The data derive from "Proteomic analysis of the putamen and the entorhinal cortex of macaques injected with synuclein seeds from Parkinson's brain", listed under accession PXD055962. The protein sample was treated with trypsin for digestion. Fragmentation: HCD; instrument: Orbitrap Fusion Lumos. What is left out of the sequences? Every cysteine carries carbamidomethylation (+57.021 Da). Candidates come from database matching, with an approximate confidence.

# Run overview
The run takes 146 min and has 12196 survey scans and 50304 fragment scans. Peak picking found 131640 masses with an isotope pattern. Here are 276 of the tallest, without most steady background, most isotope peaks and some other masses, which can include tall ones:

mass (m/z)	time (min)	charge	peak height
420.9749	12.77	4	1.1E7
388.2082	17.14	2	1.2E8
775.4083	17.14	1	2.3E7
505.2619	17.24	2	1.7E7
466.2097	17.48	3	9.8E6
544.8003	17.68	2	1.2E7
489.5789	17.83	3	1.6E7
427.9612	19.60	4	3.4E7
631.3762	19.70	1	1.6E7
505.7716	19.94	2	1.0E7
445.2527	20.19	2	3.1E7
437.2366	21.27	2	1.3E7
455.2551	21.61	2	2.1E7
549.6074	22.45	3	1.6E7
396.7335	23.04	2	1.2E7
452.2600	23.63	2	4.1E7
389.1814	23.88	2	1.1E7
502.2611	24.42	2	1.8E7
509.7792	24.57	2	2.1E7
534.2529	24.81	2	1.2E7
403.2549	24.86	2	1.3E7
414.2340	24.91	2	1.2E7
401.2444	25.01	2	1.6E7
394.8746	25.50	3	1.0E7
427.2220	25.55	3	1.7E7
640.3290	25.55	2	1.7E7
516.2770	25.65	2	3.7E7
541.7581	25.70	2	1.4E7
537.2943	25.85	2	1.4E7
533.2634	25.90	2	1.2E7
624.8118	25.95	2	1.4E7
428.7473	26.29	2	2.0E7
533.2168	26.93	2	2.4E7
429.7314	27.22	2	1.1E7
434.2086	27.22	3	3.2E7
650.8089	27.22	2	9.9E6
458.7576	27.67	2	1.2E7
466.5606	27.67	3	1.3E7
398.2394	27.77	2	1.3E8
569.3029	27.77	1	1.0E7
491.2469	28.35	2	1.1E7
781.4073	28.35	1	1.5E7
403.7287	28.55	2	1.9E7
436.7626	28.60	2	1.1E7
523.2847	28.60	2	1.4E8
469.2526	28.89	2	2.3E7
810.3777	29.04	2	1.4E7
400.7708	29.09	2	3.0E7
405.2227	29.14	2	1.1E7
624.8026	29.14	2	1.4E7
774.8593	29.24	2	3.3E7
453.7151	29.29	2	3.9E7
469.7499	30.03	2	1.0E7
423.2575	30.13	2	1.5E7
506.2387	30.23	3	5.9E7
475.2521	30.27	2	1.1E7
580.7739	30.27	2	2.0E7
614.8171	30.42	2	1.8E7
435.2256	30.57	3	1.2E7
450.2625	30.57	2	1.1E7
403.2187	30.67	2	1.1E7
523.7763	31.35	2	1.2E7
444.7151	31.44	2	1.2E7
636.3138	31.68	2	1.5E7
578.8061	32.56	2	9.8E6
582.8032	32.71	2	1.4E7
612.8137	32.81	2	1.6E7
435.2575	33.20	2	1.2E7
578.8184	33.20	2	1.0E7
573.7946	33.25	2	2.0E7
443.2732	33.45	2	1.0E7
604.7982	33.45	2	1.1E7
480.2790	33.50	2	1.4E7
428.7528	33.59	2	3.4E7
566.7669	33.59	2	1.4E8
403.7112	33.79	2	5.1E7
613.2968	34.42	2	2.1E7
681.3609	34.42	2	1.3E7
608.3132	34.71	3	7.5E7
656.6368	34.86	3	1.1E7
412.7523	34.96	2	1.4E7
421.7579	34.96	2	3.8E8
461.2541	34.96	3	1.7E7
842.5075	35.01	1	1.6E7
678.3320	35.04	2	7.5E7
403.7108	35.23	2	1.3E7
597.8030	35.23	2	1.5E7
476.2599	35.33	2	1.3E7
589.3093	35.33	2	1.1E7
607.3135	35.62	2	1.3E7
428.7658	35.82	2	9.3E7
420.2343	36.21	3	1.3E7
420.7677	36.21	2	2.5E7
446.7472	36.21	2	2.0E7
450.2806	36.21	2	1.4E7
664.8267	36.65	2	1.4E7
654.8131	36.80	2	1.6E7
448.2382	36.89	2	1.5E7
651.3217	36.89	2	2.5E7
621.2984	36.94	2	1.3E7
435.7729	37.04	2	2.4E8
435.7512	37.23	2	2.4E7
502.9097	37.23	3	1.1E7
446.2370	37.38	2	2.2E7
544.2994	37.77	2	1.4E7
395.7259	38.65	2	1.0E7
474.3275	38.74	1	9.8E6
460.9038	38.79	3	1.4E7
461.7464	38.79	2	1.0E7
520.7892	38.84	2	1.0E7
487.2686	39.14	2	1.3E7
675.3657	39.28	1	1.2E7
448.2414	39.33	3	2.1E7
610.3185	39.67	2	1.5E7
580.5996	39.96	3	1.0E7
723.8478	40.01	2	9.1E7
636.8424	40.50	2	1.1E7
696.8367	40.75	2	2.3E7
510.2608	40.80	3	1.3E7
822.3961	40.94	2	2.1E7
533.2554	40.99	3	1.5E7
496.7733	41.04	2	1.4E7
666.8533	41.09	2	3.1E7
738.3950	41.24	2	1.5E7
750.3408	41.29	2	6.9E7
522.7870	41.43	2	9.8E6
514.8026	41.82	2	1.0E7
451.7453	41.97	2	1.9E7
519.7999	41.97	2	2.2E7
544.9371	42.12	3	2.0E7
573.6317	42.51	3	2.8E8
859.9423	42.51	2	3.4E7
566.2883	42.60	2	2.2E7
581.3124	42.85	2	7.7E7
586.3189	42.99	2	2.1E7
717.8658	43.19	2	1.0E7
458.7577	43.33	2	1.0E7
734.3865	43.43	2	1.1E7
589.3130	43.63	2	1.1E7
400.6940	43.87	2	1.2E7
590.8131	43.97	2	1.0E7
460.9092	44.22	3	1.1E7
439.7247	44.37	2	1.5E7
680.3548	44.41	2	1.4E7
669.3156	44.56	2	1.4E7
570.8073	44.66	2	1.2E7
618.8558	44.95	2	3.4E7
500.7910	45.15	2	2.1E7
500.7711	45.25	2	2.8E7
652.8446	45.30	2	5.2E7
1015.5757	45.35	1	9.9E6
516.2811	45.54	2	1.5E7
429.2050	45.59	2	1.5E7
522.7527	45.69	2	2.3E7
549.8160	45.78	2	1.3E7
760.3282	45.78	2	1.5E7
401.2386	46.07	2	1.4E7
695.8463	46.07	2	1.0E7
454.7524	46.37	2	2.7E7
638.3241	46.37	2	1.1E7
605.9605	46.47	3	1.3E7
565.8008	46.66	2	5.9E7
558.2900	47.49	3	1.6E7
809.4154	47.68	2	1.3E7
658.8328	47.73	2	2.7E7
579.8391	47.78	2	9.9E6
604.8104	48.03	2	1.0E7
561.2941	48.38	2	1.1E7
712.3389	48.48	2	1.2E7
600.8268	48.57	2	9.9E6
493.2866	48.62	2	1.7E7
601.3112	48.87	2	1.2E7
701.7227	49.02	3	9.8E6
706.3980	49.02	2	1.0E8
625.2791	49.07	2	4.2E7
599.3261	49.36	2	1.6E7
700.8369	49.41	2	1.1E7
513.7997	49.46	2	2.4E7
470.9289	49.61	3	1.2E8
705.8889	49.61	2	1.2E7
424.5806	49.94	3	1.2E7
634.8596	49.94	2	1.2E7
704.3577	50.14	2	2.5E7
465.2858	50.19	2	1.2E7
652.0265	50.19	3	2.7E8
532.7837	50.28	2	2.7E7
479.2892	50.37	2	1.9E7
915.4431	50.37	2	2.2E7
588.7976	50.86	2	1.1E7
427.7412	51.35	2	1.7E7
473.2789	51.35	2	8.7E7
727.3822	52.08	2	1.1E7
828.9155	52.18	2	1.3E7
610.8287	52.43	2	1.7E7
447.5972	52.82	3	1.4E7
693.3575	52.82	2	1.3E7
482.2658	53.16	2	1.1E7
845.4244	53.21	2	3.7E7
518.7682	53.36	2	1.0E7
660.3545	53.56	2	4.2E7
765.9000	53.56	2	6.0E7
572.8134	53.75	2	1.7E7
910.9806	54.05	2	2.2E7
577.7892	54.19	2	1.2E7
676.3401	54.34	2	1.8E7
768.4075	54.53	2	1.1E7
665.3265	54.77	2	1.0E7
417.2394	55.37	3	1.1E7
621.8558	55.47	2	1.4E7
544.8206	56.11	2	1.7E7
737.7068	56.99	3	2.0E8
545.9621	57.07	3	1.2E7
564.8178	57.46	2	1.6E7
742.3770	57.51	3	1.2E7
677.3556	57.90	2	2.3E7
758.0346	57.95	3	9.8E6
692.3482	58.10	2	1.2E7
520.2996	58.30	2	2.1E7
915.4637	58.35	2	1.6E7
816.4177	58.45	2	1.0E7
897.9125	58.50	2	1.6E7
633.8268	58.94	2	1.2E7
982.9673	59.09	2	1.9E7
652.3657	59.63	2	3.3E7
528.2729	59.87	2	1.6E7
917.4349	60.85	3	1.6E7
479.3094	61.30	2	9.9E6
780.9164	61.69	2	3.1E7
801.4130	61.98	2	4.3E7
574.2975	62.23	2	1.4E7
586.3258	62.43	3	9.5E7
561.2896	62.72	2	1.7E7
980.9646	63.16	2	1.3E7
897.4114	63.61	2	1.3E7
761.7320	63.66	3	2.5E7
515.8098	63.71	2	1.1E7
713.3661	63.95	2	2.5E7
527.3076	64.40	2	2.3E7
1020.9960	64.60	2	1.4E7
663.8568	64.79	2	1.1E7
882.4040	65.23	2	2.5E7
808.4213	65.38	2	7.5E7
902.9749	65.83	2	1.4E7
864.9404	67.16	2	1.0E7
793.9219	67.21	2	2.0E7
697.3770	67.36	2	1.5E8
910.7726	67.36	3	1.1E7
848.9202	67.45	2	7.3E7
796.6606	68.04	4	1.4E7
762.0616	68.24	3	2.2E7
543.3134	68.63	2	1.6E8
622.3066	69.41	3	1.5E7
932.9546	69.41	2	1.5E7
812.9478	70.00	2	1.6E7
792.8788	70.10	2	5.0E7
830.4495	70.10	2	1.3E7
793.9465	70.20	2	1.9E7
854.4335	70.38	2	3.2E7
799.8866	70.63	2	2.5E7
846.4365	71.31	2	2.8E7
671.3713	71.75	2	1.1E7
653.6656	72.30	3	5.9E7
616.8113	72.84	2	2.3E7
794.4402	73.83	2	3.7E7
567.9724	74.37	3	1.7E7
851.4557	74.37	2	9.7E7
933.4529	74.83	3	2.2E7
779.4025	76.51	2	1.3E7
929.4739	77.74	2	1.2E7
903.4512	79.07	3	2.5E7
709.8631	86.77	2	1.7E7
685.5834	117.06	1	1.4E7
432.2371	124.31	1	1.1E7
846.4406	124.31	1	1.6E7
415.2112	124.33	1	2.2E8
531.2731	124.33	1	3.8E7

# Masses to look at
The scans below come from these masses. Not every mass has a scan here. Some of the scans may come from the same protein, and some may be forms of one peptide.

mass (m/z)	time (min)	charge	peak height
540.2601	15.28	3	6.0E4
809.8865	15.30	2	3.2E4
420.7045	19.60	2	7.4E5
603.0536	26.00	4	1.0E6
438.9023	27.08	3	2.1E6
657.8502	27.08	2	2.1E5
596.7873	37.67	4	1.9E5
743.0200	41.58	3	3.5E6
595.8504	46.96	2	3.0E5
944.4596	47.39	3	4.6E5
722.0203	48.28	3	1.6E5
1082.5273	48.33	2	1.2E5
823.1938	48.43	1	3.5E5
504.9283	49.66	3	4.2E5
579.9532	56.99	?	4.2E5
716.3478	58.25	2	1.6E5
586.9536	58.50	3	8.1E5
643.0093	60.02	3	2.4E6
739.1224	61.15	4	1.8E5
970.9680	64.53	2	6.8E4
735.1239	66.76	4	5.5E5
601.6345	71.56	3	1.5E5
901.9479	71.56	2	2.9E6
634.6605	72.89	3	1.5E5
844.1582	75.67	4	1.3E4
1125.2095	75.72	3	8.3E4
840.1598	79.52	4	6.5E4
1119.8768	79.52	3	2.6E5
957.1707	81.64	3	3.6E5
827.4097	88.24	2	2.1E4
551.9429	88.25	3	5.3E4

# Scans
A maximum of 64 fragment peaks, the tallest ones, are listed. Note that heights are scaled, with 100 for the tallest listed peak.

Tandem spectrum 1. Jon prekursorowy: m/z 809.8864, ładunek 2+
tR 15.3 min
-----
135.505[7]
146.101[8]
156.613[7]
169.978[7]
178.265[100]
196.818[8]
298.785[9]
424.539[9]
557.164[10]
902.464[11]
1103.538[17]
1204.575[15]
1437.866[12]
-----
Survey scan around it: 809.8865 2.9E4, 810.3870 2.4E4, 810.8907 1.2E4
Annotation:
  902.464 y7
  1103.538 y9 +SN
  1204.575 y10 +T
Proposed peptides: {"GGSAAATSNPHHENIR": 0.60}

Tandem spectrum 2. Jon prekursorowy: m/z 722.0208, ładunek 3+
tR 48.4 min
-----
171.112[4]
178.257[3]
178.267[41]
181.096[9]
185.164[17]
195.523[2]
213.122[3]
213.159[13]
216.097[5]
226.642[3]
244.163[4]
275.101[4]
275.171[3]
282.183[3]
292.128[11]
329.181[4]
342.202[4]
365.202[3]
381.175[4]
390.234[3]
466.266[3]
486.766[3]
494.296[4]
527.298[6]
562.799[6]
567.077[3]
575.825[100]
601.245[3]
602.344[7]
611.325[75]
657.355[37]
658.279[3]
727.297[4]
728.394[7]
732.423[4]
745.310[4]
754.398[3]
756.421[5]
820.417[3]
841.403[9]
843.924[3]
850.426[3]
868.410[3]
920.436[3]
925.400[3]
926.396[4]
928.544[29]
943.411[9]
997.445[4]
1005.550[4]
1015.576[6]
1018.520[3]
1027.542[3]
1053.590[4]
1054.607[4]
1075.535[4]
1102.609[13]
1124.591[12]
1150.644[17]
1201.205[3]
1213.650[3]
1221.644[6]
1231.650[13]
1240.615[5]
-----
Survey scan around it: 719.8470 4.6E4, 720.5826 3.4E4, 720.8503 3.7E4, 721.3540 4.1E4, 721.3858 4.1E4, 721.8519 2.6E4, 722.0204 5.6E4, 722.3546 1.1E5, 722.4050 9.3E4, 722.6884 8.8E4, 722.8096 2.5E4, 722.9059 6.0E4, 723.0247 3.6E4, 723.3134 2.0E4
Annotation:
  275.171 y3 +AGK
  657.355 y7
  329.181 y7^2
  728.394 y8 +A
  1027.542 y11 +EGL
  1124.591 y12 +P
  562.799 y12^2
  1221.644 y13 +P
  611.325 y13^2
  216.097 b2 +SQ
  658.279 b8
  745.310 b9 +S
  943.411 b11 +PT
  727.297 b9-H2O
  925.400 b11-H2O
  282.183 int. LAP
  381.175 int. PPEG
Proposed peptides: {"SQGGGDGVSPTPPEGLAPGVEAGK": 0.90}

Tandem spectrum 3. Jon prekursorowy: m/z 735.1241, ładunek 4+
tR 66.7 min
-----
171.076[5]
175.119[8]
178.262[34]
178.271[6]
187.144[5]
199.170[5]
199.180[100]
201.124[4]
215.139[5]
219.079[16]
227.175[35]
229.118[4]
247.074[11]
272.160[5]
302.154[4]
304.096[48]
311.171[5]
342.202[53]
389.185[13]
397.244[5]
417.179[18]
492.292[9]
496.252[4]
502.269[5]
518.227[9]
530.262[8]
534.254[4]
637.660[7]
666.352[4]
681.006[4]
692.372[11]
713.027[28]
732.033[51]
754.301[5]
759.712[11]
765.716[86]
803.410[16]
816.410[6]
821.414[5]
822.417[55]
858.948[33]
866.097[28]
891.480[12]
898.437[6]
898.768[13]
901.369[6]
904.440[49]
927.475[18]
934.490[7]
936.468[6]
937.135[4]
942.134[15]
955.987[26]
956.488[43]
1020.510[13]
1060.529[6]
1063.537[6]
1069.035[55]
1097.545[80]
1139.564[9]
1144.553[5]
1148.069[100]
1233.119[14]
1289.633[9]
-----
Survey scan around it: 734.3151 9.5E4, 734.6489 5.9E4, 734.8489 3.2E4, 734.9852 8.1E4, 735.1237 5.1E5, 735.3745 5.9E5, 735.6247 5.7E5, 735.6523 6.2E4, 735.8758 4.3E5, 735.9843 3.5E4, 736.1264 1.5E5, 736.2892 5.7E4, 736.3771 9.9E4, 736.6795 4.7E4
Annotation:
  175.119 y1 +R
  492.292 y4 +AVF
  311.171 y5^2 +E
  692.372 y6 +A
  821.414 y7 +E
  934.490 y8 +L
  1063.537 y9 +E
  1289.633 y11 +PE
  858.948 y15^2
  927.475 y16^2 +H
  955.987 y17^2 +G
  637.660 y17^3
  1020.510 y18^2 +E
  1069.035 y19^2 +P
  713.027 y19^3
  1097.545 y20^2 +G
  732.033 y20^3
  1148.069 y21^2 +T
  765.716 y21^3
  803.410 y22^3 +I
  1233.119 y23^2 +G
  822.417 y23^3
  866.097 y24^3 +M
  904.440 y25^3 +D
  942.134 y26^3 +L
  227.175 b2 +IL
  342.202 b3 +D
  530.262 b5 +MG
  1060.529 y19-NH3^2
  1139.564 y21-NH3^2
  816.410 b16-NH3^2
  199.180 a2
  502.269 a5
  187.144 int. IT-CO
  201.124 int. LS
  215.139 int. IT
  219.079 int. DM-CO
  229.118 int. LD
  247.074 int. DM
  272.160 int. GIT
  302.154 int. MGI
  304.096 int. DMG
  417.179 int. LDMG
  956.488 y17^2 13C
Proposed peptides: {"ILDMGITGPEGHALSRPEELEAEAVFR": 0.99}

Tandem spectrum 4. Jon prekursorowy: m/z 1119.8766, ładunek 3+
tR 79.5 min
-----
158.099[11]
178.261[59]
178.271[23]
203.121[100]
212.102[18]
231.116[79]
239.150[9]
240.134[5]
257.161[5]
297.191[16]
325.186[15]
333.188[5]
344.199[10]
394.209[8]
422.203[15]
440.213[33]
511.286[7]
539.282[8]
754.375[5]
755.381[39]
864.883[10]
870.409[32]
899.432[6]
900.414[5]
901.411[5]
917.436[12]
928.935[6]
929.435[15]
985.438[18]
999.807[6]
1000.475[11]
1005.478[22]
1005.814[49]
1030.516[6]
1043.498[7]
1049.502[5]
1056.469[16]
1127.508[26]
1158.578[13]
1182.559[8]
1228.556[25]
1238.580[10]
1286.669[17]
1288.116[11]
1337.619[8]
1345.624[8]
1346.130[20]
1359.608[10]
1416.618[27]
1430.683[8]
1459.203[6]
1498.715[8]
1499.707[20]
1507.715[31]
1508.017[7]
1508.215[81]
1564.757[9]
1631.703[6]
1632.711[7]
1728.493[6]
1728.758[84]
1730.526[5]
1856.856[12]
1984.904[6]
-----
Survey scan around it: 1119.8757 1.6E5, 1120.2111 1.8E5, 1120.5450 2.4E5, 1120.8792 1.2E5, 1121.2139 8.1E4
Annotation:
  333.188 y3 +GTR
  755.381 y6 +FFQ
  870.409 y7 +D
  985.438 y8 +D
  1056.469 y9 +A
  1127.508 y10 +A
  1228.556 y11 +T
  1359.608 y12 +M
  1416.618 y13 +G
  1631.703 y15 +SQ
  1728.758 y16 +P
  864.883 y16^2
  1856.856 y17 +K
  928.935 y17^2
  1984.904 y18 +Q
  1049.502 y19^2 +L
  1238.580 y22^2 +NTY
  1288.116 y23^2 +V
  1345.624 y24^2 +D
  1430.683 y26^2 +GI
  1507.715 y28^2 +PG
  1005.478 y28^3
  231.116 b2 +MV
  344.199 b3 +I
  1498.715 y28-H2O^2
  203.121 a2
  212.102 int. PGG
  257.161 int. QK
  325.186 int. IPGG
  440.213 int. PGGID
  539.282 int. PGGIDV
  1005.814 y28^3 13C
  1346.130 y24^2 13C
  1508.215 y28^2 13C
  1632.711 y15 13C
Proposed peptides: {"MVIPGGIDVNTYLQKPSQGMTAADDFFQGTR": 0.99}

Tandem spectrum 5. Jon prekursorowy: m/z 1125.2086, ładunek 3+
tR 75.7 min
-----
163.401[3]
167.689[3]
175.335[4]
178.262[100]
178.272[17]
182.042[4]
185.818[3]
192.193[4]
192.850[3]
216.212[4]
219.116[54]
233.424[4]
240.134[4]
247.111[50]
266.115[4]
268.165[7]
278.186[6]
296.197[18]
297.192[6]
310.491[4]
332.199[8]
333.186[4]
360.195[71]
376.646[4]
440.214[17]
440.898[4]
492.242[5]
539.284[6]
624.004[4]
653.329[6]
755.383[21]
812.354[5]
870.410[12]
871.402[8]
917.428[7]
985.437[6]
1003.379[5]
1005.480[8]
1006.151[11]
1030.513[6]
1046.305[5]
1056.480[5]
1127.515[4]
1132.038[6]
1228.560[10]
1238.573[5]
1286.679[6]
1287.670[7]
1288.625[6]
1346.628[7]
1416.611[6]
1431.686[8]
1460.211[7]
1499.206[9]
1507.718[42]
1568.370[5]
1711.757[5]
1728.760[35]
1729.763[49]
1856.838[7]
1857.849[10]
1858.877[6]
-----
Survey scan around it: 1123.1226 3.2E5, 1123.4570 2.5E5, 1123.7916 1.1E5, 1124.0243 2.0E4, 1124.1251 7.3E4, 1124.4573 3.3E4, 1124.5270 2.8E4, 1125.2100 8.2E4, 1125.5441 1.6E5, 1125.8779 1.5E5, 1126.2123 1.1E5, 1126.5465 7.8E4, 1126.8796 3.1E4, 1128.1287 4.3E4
Relative to scan 4, this peptide measures about 16.00 Da heavier. Recurring here: that scan's y9, y10, y11, y13, y16, y22^2, y28^2 and y28^3. Moved by the same mass: that scan's b2 to 247.111, b3 to 360.195.
Annotation:
  333.186 y3 +GTR
  755.383 y6 +FFQ
  870.410 y7 +D
  985.437 y8 +D
  1056.480 y9 +A
  1127.515 y10 +A
  1228.560 y11 +T
  1416.611 y13 +GM
  1728.760 y16 +PSQ
  1238.573 y22^2
  1507.718 y28^2
  1005.480 y28^3
  247.111 b2 +M[Oxidation]V
  360.195 b3 +I
  1499.206 y28-NH3^2
  296.197 b3-CH4SO
  219.116 a2
  332.199 a3
  268.165 int. IPG
  440.214 int. PGGID
  492.242 int. NTYL
  539.284 int. PGGIDV
  1729.763 y16 13C
Proposed peptides: {"M[Oxidation]VIPGGIDVNTYLQKPSQGMTAADDFFQGTR": 0.90}

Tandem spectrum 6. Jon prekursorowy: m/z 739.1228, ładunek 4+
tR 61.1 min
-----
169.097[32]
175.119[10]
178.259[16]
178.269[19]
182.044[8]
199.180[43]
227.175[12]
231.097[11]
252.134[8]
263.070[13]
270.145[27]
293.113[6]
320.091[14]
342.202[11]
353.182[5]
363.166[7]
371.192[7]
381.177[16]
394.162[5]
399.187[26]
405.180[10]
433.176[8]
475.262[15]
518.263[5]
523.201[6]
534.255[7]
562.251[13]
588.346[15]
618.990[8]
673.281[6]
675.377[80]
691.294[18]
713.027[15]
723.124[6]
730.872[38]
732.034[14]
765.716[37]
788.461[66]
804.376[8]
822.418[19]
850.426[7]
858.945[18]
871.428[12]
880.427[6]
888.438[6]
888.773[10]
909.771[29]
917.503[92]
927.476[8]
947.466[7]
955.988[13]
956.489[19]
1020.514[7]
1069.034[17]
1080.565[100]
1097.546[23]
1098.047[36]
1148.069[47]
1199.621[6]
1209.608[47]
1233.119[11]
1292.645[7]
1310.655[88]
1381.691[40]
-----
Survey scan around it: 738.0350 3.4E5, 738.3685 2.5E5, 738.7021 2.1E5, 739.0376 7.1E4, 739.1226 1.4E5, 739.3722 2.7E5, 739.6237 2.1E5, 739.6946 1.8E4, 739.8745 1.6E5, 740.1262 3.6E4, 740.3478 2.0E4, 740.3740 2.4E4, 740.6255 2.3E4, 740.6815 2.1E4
Relative to scan 3, the neutral mass is about 15.99 Da heavier. Shared peaks include that scan's y19^2, y19^3, y20^2, y20^3, y21^2, y21^3, y23^2 and y23^3. Shifted by that mass, divided by the ion's charge: that scan's y24^3 to 871.428, y25^3 to 909.771, y26^3 to 947.466.
Annotation:
  175.119 y1 +R
  858.945 y15^2
  927.476 y16^2 +H
  955.988 y17^2 +G
  1020.514 y18^2 +E
  1069.034 y19^2 +P
  713.027 y19^3
  1097.546 y20^2 +G
  732.034 y20^3
  1148.069 y21^2 +T
  765.716 y21^3
  1233.119 y23^2 +GI
  822.418 y23^3
  871.428 y24^3 +M[Oxidation]
  909.771 y25^3 +D
  947.466 y26^3 +L
  227.175 b2 +IL
  342.202 b3 +D
  475.262 y4-NH3
  199.180 a2
  723.124 precursor-CH4SO^4
  320.091 int. DM[Oxidation]G
  371.192 int. AEAV
  433.176 int. LDM[Oxidation]G
  956.489 y17^2 13C
  1098.047 y20^2 13C
Proposed peptides: {"ILDM[Oxidation]GITGPEGHALSRPEELEAEAVFR": 0.90}

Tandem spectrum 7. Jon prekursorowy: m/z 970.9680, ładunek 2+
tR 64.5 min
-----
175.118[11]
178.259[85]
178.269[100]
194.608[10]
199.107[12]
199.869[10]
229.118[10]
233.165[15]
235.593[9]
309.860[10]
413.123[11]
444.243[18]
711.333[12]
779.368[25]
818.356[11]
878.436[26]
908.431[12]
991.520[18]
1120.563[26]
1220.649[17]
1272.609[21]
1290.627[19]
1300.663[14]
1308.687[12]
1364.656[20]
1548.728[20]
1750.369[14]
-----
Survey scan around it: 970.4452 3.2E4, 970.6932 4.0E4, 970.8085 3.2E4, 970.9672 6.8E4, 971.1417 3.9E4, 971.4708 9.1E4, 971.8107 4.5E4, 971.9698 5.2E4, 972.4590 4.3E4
Annotation: none made
Proposed peptides: no confident match

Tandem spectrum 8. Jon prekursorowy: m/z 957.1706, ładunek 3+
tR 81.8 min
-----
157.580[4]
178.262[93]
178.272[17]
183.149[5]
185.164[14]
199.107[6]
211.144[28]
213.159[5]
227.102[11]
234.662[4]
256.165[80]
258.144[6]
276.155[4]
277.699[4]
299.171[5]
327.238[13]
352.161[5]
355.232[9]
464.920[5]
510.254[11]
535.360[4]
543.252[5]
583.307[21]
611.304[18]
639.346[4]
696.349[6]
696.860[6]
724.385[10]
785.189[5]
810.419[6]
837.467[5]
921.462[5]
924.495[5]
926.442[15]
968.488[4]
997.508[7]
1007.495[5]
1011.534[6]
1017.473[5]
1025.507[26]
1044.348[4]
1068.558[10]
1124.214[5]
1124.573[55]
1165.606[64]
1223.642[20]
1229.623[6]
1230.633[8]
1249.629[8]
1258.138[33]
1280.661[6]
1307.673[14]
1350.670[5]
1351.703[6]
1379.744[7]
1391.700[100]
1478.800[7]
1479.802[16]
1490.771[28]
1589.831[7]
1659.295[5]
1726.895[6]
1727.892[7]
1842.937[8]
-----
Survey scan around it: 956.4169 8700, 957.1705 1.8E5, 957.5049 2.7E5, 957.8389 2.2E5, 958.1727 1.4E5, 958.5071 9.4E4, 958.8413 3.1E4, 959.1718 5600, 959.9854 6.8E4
Annotation:
  276.155 y2 +EK
  510.254 y4 +SF
  611.304 y5 +T
  724.385 y6 +L
  837.467 y7 +L
  924.495 y8 +S
  1011.534 y9 +S
  1068.558 y10 +G
  1165.606 y11 +P
  583.307 y11^2
  1391.700 y13 +PE
  696.349 y13^2
  1490.771 y14 +V
  1589.831 y15 +V
  1726.895 y16 +H
  921.462 y17^2 +D
  1229.623 y23^2
  1258.138 y24^2 +G
  1307.673 y25^2 +V
  256.165 b3 +AAL
  355.232 b4 +V
  1280.661 b13
  1379.744 b14 +V
  1478.800 b15 +V
  258.144 y2-H2O
  1249.629 y24-NH3^2
  327.238 a4
  185.164 int. LV-CO
  199.107 int. PE-CO
  213.159 int. LV
  227.102 int. PE
  352.161 int. DHV
  1727.892 y16 13C
Proposed peptides: {"AALVGGTTMIIDHVVPEPGSSLLTSFEK": 0.99}

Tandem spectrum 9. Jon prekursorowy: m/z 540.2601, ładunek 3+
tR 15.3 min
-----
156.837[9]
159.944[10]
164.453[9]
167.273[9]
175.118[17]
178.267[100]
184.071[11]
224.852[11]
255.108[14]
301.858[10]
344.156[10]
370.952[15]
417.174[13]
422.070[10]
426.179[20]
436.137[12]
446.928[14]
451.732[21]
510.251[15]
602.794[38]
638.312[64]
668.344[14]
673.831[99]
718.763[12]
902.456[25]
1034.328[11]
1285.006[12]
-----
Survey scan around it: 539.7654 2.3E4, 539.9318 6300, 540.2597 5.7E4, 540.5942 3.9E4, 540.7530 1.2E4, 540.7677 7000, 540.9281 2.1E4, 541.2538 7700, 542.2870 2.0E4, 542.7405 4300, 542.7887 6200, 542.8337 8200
Annotation:
  175.118 y1 +R
  668.344 y5
  902.456 y7 +PH
  451.732 y7^2
  602.794 y10^2 +TSN
  638.312 y11^2 +A
  673.831 y12^2 +A
  344.156 b5
  184.071 b3-H2O
  255.108 b4-H2O
Proposed peptides: {"GGSAAATSNPHHENIR": 0.90}

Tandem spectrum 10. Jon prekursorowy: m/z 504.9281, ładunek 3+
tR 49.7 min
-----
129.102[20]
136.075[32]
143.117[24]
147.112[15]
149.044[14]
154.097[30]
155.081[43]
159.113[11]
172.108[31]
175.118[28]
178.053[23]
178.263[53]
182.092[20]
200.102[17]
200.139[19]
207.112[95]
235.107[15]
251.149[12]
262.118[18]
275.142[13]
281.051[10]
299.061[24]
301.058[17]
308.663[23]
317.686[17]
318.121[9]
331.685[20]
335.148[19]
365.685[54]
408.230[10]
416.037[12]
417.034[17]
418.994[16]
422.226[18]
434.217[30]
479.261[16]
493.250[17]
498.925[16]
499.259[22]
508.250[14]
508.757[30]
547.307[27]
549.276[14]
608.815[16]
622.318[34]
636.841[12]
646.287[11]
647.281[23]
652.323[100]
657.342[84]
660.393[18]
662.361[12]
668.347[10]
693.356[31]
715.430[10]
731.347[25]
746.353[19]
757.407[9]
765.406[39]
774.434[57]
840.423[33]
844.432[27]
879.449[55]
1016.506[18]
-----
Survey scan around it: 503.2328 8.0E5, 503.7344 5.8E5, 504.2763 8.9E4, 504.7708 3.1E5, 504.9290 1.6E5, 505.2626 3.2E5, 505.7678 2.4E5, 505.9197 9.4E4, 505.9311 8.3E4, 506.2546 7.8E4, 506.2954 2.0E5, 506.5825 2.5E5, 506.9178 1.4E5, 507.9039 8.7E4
Annotation:
  175.118 y1 +R
  335.148 y2 +C
  434.217 y3 +V
  652.323 y5 +FA
  765.406 y6 +L
  879.449 y7 +N
  1016.506 y8 +H
  508.757 y8^2
  608.815 y10^2 +SL
  657.342 y11^2 +P
  200.102 b2 +QA
  318.121 y2-NH3
  182.092 b2-H2O
  479.261 b5-H2O
  308.663 b6-H2O^2
  731.347 b7-NH3
  365.685 b7-H2O^2
  844.432 b8-NH3
  422.226 b8-H2O^2
  172.108 a2
  498.925 precursor-H2O^3
  251.149 int. LH
  549.276 int. PSLHN
  662.361 int. PSLHNL
  499.259 precursor-H2O^3 13C
Proposed peptides: {"QAPSLHNLFAVCR": 0.99}

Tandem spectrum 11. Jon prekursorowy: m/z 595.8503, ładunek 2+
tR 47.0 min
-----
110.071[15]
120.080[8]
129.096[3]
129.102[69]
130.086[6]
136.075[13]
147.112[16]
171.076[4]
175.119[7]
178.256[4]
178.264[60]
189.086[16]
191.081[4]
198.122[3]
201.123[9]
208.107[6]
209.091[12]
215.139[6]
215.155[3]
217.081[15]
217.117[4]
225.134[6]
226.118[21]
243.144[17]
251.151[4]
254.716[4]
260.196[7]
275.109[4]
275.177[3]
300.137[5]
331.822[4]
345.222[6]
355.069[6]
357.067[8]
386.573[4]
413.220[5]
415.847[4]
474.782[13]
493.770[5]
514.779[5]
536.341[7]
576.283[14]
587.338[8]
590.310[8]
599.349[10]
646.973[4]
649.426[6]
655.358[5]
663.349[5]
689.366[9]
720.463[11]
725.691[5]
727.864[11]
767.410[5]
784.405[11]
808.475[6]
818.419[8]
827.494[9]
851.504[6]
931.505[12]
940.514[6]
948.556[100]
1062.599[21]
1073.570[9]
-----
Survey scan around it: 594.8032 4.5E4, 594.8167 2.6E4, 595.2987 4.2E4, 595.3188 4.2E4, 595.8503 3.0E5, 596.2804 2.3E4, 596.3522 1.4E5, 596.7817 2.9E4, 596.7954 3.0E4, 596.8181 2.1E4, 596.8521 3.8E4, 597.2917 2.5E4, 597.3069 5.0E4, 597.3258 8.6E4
Annotation:
  147.112 y1 +K
  260.196 y2 +L
  536.341 y4 +YI
  649.426 y5 +L
  720.463 y6 +A
  851.504 y7 +M
  948.556 y8 +P
  474.782 y8^2
  1062.599 y9 +N
  243.144 b2 +KN
  655.358 b6
  818.419 b7 +Y
  931.505 b8 +I
  129.102 y1-H2O
  130.086 y1-NH3
  225.134 b2-H2O
  226.118 b2-NH3
  587.338 precursor-NH3^2
  300.137 int. PMA
  413.220 int. PMAL
  576.283 int. PMALY
  689.366 int. PMALYI
  136.075 immonium Y
Proposed peptides: {"KNPMALYILK": 0.99}

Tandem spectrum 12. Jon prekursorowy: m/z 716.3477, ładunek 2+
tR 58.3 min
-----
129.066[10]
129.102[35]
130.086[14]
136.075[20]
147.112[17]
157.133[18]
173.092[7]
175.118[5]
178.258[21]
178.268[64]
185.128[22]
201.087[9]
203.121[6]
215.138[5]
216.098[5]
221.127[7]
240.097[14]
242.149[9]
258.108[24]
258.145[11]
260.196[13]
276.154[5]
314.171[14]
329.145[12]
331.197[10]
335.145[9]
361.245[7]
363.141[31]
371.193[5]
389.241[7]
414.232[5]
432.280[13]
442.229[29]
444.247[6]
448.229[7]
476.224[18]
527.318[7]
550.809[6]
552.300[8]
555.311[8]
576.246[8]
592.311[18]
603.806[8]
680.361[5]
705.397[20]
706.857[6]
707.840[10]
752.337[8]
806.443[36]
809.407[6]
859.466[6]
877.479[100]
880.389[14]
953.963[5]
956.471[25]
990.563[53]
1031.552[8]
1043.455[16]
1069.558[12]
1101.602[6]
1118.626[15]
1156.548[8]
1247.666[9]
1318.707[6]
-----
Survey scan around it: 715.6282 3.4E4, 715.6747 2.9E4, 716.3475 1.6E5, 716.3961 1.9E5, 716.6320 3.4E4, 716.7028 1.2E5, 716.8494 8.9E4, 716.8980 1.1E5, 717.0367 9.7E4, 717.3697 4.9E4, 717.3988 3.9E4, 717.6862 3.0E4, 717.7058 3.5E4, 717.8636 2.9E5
Annotation:
  147.112 y1 +K
  276.154 y2 +E
  389.241 y3 +L
  552.300 y4 +Y
  680.361 y5 +Q
  809.407 y6 +E
  956.471 y7 +F
  1069.558 y8 +L
  603.806 y9^2 +H
  363.141 b3 +[Gln->pyro-Glu]-QNH
  476.224 b4 +L
  752.337 b6 +FE
  880.389 b7 +Q
  1043.455 b8 +Y
  1156.548 b9 +L
  129.102 y1-H2O
  130.086 y1-NH3
  258.145 y2-H2O
  335.145 a3
  448.229 a4
  707.840 precursor-NH3^2
  136.075 immonium Y
Proposed peptides: {"[Gln->pyro-Glu]-QNHLFEQYLEK": 0.99}
Probably co-isolated: LAEQIATLCATLK, charge 2, m/z 716.40; its peaks: b2 185.128, y2 260.196, b3 314.171, y3 361.245, y4 432.280, b4 442.229, b5 555.311, y5 592.311, y6 705.397, y7 806.443, y8 877.479, y9 990.563, y10 1118.626, y11 1247.666, y12 1318.707

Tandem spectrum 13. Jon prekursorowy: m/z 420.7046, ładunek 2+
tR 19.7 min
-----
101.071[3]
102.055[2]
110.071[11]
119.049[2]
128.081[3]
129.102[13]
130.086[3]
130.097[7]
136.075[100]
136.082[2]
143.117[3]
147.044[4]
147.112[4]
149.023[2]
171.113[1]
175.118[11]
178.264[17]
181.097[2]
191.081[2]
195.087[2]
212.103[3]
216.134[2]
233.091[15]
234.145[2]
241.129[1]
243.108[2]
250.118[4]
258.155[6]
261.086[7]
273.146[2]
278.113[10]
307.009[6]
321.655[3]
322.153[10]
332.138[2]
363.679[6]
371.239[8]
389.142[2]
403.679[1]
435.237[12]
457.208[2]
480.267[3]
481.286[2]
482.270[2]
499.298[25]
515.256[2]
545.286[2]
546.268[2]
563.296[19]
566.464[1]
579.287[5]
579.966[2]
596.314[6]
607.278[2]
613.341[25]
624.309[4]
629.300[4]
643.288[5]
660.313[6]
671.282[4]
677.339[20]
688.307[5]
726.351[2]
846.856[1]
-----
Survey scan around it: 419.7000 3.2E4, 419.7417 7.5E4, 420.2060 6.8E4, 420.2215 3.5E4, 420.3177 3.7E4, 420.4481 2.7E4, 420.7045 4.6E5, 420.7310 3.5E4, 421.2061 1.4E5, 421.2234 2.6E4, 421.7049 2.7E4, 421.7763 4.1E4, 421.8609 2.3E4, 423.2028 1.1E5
Annotation:
  175.118 y1 +R
  435.237 y3 +M[Oxidation]L
  579.287 y5 +GS
  726.351 y6 +F
  363.679 y6^2
  371.239 y3-CH4SO
Proposed peptides: {"GGFGSM[Oxidation]LR": 0.60}

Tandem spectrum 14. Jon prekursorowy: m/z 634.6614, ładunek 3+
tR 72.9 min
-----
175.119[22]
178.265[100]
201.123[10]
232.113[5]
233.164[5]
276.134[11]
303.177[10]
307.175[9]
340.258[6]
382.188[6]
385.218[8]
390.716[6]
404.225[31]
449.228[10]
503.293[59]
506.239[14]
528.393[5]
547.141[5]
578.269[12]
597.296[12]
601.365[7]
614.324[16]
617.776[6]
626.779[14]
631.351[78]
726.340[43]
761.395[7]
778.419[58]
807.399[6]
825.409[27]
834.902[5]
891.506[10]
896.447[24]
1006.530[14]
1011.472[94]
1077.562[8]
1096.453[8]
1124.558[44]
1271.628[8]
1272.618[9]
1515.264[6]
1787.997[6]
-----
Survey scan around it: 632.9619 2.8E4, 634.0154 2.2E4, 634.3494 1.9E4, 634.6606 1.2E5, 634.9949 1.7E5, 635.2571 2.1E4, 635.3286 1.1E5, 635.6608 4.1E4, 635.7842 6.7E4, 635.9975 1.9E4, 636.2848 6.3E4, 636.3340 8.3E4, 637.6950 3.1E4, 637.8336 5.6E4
Annotation:
  175.119 y1 +R
  303.177 y2 +Q
  404.225 y3 +T
  503.293 y4 +V
  631.351 y5 +Q
  778.419 y6 +F
  891.506 y7 +L
  1006.530 y8 +D
  1077.562 y9 +A
  385.218 b3 +DLR
  597.296 b5 +PD
  726.340 b6 +E
  825.409 b7 +V
  896.447 b8 +A
  1011.472 b9 +D
  506.239 b9^2
  1124.558 b10 +L
  1271.628 b11 +F
  614.324 y5-NH3
  307.175 y5-H2O^2
  761.395 y6-NH3
  807.399 b7-H2O
  201.123 a2
  276.134 int. FQ
Proposed peptides: {"DLRPDEVADLFQVTQR": 0.99}

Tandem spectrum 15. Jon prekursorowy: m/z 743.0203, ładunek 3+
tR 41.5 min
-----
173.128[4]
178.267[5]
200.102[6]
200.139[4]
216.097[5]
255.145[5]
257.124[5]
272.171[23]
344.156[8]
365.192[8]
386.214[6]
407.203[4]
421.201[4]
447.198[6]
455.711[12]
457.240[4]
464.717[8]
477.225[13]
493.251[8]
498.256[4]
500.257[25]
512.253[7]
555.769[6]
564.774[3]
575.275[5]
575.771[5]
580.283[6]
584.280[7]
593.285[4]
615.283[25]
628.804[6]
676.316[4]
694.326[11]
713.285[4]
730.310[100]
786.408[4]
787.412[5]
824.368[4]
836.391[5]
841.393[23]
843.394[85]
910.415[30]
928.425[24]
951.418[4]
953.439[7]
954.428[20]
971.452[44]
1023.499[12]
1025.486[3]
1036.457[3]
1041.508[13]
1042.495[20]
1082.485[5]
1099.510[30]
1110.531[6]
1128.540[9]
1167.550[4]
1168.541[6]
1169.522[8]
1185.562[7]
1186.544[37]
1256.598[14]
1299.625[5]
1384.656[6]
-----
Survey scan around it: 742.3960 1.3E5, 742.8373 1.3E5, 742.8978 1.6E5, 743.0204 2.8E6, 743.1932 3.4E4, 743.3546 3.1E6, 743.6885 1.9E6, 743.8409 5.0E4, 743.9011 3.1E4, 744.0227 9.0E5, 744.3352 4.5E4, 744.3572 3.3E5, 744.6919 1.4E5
Annotation:
  272.171 y2 +PR
  386.214 y3 +N
  500.257 y4 +N
  615.283 y5 +D
  730.310 y6 +D
  843.394 y7 +I
  971.452 y8 +Q
  1042.495 y9 +A
  1099.510 y10 +G
  1186.544 y11 +S
  1299.625 y12 +L
  365.192 b3 +NLH
  493.251 b4 +Q
  580.283 b5 +S
  694.326 b6 +N
  841.393 b7 +F
  421.201 b7^2
  928.425 b8 +S
  464.717 b8^2
  1041.508 b9 +L
  1128.540 b10 +S
  564.774 b10^2
  1185.562 b11 +G
  593.285 b11^2
  1256.598 b12 +A
  628.804 b12^2
  1384.656 b13 +Q
  255.145 y2-NH3
  713.285 y6-NH3
  953.439 y8-H2O
  954.428 y8-NH3
  477.225 y8-H2O^2
  1082.485 y10-NH3
  1169.522 y11-NH3
  676.316 b6-H2O
  824.368 b7-NH3
  910.415 b8-H2O
  455.711 b8-H2O^2
  1023.499 b9-H2O
  512.253 b9-H2O^2
  1110.531 b10-H2O
  555.769 b10-H2O^2
  1167.550 b11-H2O
  1168.541 b11-NH3
  584.280 b11-H2O^2
  200.139 a2
  200.102 int. AQ
  216.097 int. QS
  257.124 int. GAQ
  344.156 int. SGAQ
Proposed peptides: {"NLHQSNFSLSGAQIDDNNPR": 0.99}

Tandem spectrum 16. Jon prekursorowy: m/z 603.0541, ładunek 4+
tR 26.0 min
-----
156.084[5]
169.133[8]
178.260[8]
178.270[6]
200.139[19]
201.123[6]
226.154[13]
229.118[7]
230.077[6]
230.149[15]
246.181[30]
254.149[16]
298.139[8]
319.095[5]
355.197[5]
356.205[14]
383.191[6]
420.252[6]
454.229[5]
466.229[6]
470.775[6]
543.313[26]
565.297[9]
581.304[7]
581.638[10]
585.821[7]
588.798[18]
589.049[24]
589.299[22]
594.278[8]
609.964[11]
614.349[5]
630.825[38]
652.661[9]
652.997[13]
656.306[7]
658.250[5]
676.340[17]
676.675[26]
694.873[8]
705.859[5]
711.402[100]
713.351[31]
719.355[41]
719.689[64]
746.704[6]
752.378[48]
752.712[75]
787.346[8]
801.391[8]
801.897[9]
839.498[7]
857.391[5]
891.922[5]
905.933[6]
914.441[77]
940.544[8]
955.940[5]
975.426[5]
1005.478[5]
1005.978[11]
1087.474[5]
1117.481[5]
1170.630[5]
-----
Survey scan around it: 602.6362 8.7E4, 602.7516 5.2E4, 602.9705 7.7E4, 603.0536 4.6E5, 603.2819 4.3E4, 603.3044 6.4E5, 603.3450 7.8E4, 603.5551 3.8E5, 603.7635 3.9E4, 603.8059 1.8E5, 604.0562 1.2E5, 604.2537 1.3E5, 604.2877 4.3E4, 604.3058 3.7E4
Annotation:
  1170.630 b10
  585.821 b10^2
Proposed peptides: {"DDEILKVQTKEDGDVFMWLK": 0.45}

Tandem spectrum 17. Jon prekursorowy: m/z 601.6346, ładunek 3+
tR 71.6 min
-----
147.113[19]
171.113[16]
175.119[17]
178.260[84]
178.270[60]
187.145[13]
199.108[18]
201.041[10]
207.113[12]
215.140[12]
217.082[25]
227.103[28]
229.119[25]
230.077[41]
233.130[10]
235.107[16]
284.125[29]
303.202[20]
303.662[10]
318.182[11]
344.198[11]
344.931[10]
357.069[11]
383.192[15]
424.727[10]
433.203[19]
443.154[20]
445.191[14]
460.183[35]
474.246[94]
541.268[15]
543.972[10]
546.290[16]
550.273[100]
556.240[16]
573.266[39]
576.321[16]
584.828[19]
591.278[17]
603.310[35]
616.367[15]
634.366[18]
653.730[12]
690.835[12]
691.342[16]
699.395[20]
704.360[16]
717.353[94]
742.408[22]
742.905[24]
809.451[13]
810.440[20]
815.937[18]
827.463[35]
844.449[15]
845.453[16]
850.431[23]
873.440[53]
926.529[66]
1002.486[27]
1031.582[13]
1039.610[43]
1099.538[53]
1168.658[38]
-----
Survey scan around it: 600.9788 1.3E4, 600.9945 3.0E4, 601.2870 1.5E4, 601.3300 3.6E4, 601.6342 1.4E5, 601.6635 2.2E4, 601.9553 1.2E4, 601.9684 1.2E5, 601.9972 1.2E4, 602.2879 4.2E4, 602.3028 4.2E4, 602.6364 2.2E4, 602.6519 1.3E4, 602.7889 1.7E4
Annotation:
  175.119 y1 +R
  433.203 y3 +EE
  546.290 y4 +I
  603.310 y5 +G
  717.353 y6 +N
  873.440 y8 +GV
  1002.486 y9 +E
  1099.538 y10 +P
  550.273 y10^2
  230.077 b2 +DN
  591.278 b5 +FTL
  704.360 b6 +I
  541.268 y10-H2O^2
  460.183 b4-H2O
  573.266 b5-H2O
  284.125 int. PEG
  383.192 int. PEGV
Proposed peptides: {"DNFTLIPEGVNGIEER": 0.99}

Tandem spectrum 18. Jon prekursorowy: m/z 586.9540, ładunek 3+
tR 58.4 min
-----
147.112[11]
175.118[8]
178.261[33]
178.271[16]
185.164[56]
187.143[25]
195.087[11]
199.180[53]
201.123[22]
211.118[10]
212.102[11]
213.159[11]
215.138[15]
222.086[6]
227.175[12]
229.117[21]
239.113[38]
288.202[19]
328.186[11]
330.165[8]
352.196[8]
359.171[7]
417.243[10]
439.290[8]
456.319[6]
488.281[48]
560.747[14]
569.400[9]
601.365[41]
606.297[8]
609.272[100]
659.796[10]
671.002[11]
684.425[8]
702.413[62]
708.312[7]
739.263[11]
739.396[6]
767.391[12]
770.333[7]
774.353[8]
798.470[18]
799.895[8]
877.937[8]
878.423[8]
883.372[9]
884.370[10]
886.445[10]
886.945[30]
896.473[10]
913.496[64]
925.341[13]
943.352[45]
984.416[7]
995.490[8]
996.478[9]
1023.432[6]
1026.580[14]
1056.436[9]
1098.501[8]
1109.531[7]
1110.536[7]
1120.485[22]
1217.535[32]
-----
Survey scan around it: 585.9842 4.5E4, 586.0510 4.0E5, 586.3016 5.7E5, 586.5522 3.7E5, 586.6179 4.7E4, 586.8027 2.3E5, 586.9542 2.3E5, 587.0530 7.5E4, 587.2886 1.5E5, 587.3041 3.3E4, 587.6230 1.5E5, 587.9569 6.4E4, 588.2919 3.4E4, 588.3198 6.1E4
Annotation:
  147.112 y1 +K
  708.312 y5
  1023.432 y7 +WE
  1120.485 y8 +P
  560.747 y8^2
  1217.535 y9 +P
  609.272 y9^2
  659.796 y10^2 +T
  213.159 b2 +VI
  328.186 b3 +D
  185.164 a2
  330.165 int. DLT
Proposed peptides: {"VIDLTPPWEHYCTK": 0.98}
Probably co-isolated: EANHDGDFGITLAELR, charge 3, m/z 586.62; its peaks: y1 175.118, y2 288.202, y3 417.243, y4 488.281, y5 601.365, y6 702.413, b7 739.263, b9 943.352, b10 1056.436

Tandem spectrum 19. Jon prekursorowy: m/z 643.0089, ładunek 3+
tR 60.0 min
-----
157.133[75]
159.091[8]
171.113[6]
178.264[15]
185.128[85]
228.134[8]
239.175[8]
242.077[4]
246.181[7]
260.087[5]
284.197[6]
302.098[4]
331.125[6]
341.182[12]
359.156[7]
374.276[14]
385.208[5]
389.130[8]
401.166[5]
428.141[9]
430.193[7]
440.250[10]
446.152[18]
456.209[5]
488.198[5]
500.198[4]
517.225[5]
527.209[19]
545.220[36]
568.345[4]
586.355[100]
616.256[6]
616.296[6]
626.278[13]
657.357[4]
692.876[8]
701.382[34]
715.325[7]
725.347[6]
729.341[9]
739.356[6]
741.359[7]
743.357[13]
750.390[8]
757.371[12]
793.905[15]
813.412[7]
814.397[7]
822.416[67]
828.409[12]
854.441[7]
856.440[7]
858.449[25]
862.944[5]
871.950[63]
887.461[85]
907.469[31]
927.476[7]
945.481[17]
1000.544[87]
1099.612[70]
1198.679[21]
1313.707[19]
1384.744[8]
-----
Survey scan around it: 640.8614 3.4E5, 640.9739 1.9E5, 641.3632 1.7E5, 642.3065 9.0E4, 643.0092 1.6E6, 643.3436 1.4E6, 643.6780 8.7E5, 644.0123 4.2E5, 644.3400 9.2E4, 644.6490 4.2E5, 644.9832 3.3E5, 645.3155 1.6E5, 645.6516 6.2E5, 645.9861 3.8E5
Annotation:
  246.181 y2 +VK
  374.276 y3 +K
  586.355 y5 +PD
  701.382 y6 +D
  887.461 y7 +W
  1000.544 y8 +I
  1099.612 y9 +V
  1198.679 y10 +V
  1313.707 y11 +D
  657.357 y11^2
  1384.744 y12 +A
  692.876 y12^2
  750.390 y13^2 +D
  793.905 y14^2 +S
  822.416 y15^2 +G
  871.950 y16^2 +V
  907.469 y17^2 +A
  185.128 b2 +IA
  284.197 b3 +V
  729.341 b8
  828.409 b9 +V
  927.476 b10 +V
  568.345 y5-H2O
  813.412 y15-H2O^2
  862.944 y16-H2O^2
  157.133 a2
  171.113 int. AV
  228.134 int. AVG
  242.077 int. GSD-H2O
  260.087 int. GSD
  302.098 int. DAD
  331.125 int. GSDA
  341.182 int. PDK
  359.156 int. VGSD
  385.208 int. ADVV
  389.130 int. SDAD
  401.166 int. DADV
  440.250 int. PDKV
  456.209 int. DPDK
  159.091 immonium W
Proposed peptides: {"IAVGSDADVVIWDPDKVK": 0.99}

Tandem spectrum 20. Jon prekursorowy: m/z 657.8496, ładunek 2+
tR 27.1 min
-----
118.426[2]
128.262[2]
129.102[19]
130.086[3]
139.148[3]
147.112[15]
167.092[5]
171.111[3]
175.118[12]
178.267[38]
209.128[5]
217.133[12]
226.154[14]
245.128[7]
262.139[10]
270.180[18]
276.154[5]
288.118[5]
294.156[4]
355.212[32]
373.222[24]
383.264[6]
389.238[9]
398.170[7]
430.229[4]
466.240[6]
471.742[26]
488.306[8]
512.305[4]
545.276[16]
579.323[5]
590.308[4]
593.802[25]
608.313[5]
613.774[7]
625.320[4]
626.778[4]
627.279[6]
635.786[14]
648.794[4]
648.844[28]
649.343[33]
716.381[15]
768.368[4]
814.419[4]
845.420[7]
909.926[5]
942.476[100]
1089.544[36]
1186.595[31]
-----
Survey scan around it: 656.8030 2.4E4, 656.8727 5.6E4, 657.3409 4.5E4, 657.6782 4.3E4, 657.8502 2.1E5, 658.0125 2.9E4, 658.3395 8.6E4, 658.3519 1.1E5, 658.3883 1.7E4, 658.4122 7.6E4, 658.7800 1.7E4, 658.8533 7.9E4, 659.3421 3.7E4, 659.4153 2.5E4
Annotation:
  175.118 y1 +R
  466.240 y3 +YQ
  579.323 y4 +L
  716.381 y5 +H
  845.420 y6 +E
  942.476 y7 +P
  471.742 y7^2
  1089.544 y8 +F
  545.276 y8^2
  1186.595 y9 +P
  593.802 y9^2
  226.154 b2 +KP
  373.222 b3 +F
  209.128 b2-NH3
  355.212 b3-H2O
  648.844 precursor-H2O^2
  217.133 int. PF-CO
  245.128 int. PF
  768.368 int. PEHLYQ
  649.343 precursor-H2O^2 13C
Proposed peptides: {"KPFPEHLYQR": 0.99}

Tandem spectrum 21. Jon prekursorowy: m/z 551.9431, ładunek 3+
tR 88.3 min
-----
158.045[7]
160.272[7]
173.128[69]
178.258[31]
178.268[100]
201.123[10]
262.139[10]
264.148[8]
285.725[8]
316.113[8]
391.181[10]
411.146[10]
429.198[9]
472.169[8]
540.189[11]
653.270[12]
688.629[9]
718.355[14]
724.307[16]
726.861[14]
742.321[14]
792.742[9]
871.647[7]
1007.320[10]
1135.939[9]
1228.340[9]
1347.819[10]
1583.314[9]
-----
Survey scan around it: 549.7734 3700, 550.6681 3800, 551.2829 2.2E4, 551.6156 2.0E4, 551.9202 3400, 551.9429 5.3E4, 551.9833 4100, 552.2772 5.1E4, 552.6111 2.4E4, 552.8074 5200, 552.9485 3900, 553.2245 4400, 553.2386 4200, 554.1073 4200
Annotation:
  262.139 y2 +DK
  391.181 y3 +E
  718.355 y6 +DVL
  201.123 b2 +SL
  411.146 b4 +AD[Cation:Al]
  540.189 b5 +E
  653.270 b6 +L
  724.307 b7 +A
  173.128 a2
Proposed peptides: {"SLADELALVDVLEDK with an aluminium ion in place of three protons (+23.958 Da); the site is not settled": 0.90}

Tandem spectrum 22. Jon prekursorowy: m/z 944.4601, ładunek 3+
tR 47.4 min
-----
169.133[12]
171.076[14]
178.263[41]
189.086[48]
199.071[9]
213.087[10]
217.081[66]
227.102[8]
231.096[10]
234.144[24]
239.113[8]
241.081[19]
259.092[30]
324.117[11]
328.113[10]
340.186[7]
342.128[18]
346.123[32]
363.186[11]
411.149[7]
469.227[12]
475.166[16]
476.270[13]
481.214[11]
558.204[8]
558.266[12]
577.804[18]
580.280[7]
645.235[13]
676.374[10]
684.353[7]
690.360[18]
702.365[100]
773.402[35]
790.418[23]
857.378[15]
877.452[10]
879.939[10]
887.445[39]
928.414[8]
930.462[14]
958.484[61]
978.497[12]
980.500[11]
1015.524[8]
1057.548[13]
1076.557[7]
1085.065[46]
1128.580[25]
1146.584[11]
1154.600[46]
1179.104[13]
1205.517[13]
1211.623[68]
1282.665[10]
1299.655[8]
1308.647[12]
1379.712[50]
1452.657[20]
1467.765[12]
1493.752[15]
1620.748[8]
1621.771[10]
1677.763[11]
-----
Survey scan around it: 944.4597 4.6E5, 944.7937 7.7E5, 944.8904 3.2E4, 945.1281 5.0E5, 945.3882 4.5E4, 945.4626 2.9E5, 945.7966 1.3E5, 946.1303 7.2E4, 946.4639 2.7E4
Annotation:
  234.144 y2 +SK
  363.186 y3 +E
  476.270 y4 +L
  702.365 y6 +PE
  773.402 y7 +A
  887.445 y8 +N
  958.484 y9 +A
  1057.548 y10 +V
  1154.600 y11 +P
  577.804 y11^2
  1211.623 y12 +G
  1282.665 y13 +A
  1379.712 y14 +P
  690.360 y14^2
  1493.752 y15 +N
  879.939 y17^2 +HQ
  930.462 y18^2 +T
  1085.065 y21^2 +PLV
  1128.580 y22^2 +S
  1179.104 y23^2 +T
  217.081 b2 +SE
  346.123 b3 +E
  475.166 b4 +E
  1452.657 b13
  1620.748 b15 +PA
  1677.763 b16 +G
  684.353 y6-H2O
  1076.557 y21-NH3^2
  199.071 b2-H2O
  328.113 b3-H2O
  558.204 b5-H2O
  645.235 b6-H2O
  189.086 a2
  213.087 int. ET-H2O
  227.102 int. PE
  231.096 int. ET
  239.113 int. TH
  241.081 int. EE-H2O
  259.092 int. EE
  340.186 int. PEL
  469.227 int. PELE
  481.214 int. THQN
  676.374 int. PLVTHQ
Proposed peptides: {"SEEETSPLVTHQNPAGPVANAPELESK": 0.99}

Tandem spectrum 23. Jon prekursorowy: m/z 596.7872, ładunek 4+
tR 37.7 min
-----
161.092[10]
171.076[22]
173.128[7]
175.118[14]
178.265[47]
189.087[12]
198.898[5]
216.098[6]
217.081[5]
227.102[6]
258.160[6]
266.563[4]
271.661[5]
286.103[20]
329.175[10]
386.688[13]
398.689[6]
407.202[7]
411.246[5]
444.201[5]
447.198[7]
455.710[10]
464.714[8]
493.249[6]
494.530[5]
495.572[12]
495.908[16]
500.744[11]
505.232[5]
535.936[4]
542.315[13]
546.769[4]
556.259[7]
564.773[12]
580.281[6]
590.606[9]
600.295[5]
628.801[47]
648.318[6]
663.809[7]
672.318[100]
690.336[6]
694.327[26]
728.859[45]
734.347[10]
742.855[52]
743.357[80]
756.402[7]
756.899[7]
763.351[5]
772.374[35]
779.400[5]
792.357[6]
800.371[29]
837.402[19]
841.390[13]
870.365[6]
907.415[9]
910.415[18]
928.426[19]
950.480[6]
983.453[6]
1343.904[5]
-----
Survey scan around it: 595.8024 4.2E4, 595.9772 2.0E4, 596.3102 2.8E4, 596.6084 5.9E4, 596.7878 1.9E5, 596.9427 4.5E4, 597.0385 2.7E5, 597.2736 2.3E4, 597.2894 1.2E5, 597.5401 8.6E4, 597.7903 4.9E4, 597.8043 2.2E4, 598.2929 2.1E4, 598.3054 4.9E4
Relative to scan 15, the neutral mass is about 157.08 Da heavier. The peaks in common include scan 15's b4, b5, b6, b7, b8, b8^2, b10^2 and b12^2. Moved by the same mass: scan 15's y5 to 772.374 (y6 here).
Annotation:
  175.118 y1 +R
  542.315 y4 +NPR
  271.661 y4^2
  329.175 y5^2 +N[Deamidated]
  772.374 y6 +D
  386.688 y6^2
  444.201 y7^2 +D
  500.744 y8^2 +I
  600.295 y10^2 +AQ
  672.318 y12^2 +SG
  728.859 y13^2 +L
  493.249 b4
  580.281 b5 +S
  694.327 b6 +N
  841.390 b7 +F
  928.426 b8 +S
  464.714 b8^2
  564.773 b10^2 +LS
  628.801 b12^2 +GA
  411.246 y3-NH3
  870.365 y7-NH3
  983.453 y8-NH3
  663.809 y12-NH3^2
  837.402 y15-NH3^2
  910.415 b8-H2O
  455.710 b8-H2O^2
  556.259 b10-NH3^2
  216.098 int. QS
Proposed peptides: {"NLHQSNFSLSGAQIDDN[Deamidated]NPRR": 0.95}

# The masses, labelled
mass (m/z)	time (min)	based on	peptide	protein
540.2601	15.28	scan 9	GGSAAATSNPHHENIR	MFF
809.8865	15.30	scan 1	GGSAAATSNPHHENIR (uncertain)	MFF, if the peptide is right
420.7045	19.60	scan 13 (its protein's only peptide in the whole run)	GGFGSM[Oxidation]LR (uncertain)	SDE2, if the peptide is right (rests on one peptide)
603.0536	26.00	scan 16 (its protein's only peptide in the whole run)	DDEILKVQTKEDGDVFMWLK (only a guess)	SEL1L3, if the peptide is right (rests on one peptide)
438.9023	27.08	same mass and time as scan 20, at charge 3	KPFPEHLYQR	CRMP1
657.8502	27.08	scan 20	KPFPEHLYQR	CRMP1
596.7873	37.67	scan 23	NLHQSNFSLSGAQIDDN[Deamidated]NPRR	CRMP1
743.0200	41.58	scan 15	NLHQSNFSLSGAQIDDNNPR	CRMP1
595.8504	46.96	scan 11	KNPMALYILK	HEPACAM
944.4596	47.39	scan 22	SEEETSPLVTHQNPAGPVANAPELESK	SLC1A4
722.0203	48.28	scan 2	SQGGGDGVSPTPPEGLAPGVEAGK	ABR
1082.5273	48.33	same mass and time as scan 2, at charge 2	SQGGGDGVSPTPPEGLAPGVEAGK	ABR
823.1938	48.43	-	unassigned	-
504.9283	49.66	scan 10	QAPSLHNLFAVCR	DNAJC6
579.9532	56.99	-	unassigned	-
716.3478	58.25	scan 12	[Gln->pyro-Glu]-QNHLFEQYLEK	CARS1
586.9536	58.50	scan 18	VIDLTPPWEHYCTK	DNAJC6
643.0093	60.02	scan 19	IAVGSDADVVIWDPDKVK	CRMP1
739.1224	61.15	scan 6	ILDM[Oxidation]GITGPEGHALSRPEELEAEAVFR	CRMP1
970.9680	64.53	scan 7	unassigned	-
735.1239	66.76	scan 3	ILDMGITGPEGHALSRPEELEAEAVFR	CRMP1
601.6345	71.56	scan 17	DNFTLIPEGVNGIEER	CRMP1
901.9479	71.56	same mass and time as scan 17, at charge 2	DNFTLIPEGVNGIEER	CRMP1
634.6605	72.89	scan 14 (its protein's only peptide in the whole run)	DLRPDEVADLFQVTQR	FHIT (rests on one peptide)
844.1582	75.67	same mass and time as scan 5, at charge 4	M[Oxidation]VIPGGIDVNTYLQKPSQGMTAADDFFQGTR	CRMP1
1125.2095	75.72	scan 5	M[Oxidation]VIPGGIDVNTYLQKPSQGMTAADDFFQGTR	CRMP1
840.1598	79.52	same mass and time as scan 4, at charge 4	MVIPGGIDVNTYLQKPSQGMTAADDFFQGTR	CRMP1
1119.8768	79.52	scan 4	MVIPGGIDVNTYLQKPSQGMTAADDFFQGTR	CRMP1
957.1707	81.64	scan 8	AALVGGTTMIIDHVVPEPGSSLLTSFEK	CRMP1
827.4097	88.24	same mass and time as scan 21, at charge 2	SLADELALVDVLEDK with an aluminium ion in place of three protons (+23.958 Da); the site is not settled	LDHB
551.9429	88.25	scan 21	SLADELALVDVLEDK, carrying an aluminium ion in place of three protons (+23.958 Da) at an undetermined site	LDHB

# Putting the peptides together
- Scans 3, 4, 5, 6, 8, 15, 17, 19, 20 and 23: 8 peptides of Dihydropyrimidinase-related protein 1 (CRMP1, A0A2I3MUP5, Papio anubis). These scans cover residues 178-236, 326-352, 460-475, 515-532, 586-595 and 647-667 of its 686 residues.
- Scans 10 and 18: 2 peptides of Auxilin (DNAJC6, A0A2I3LYB6, Papio anubis). These scans cover residues 191-203 and 428-441 of its 970 residues.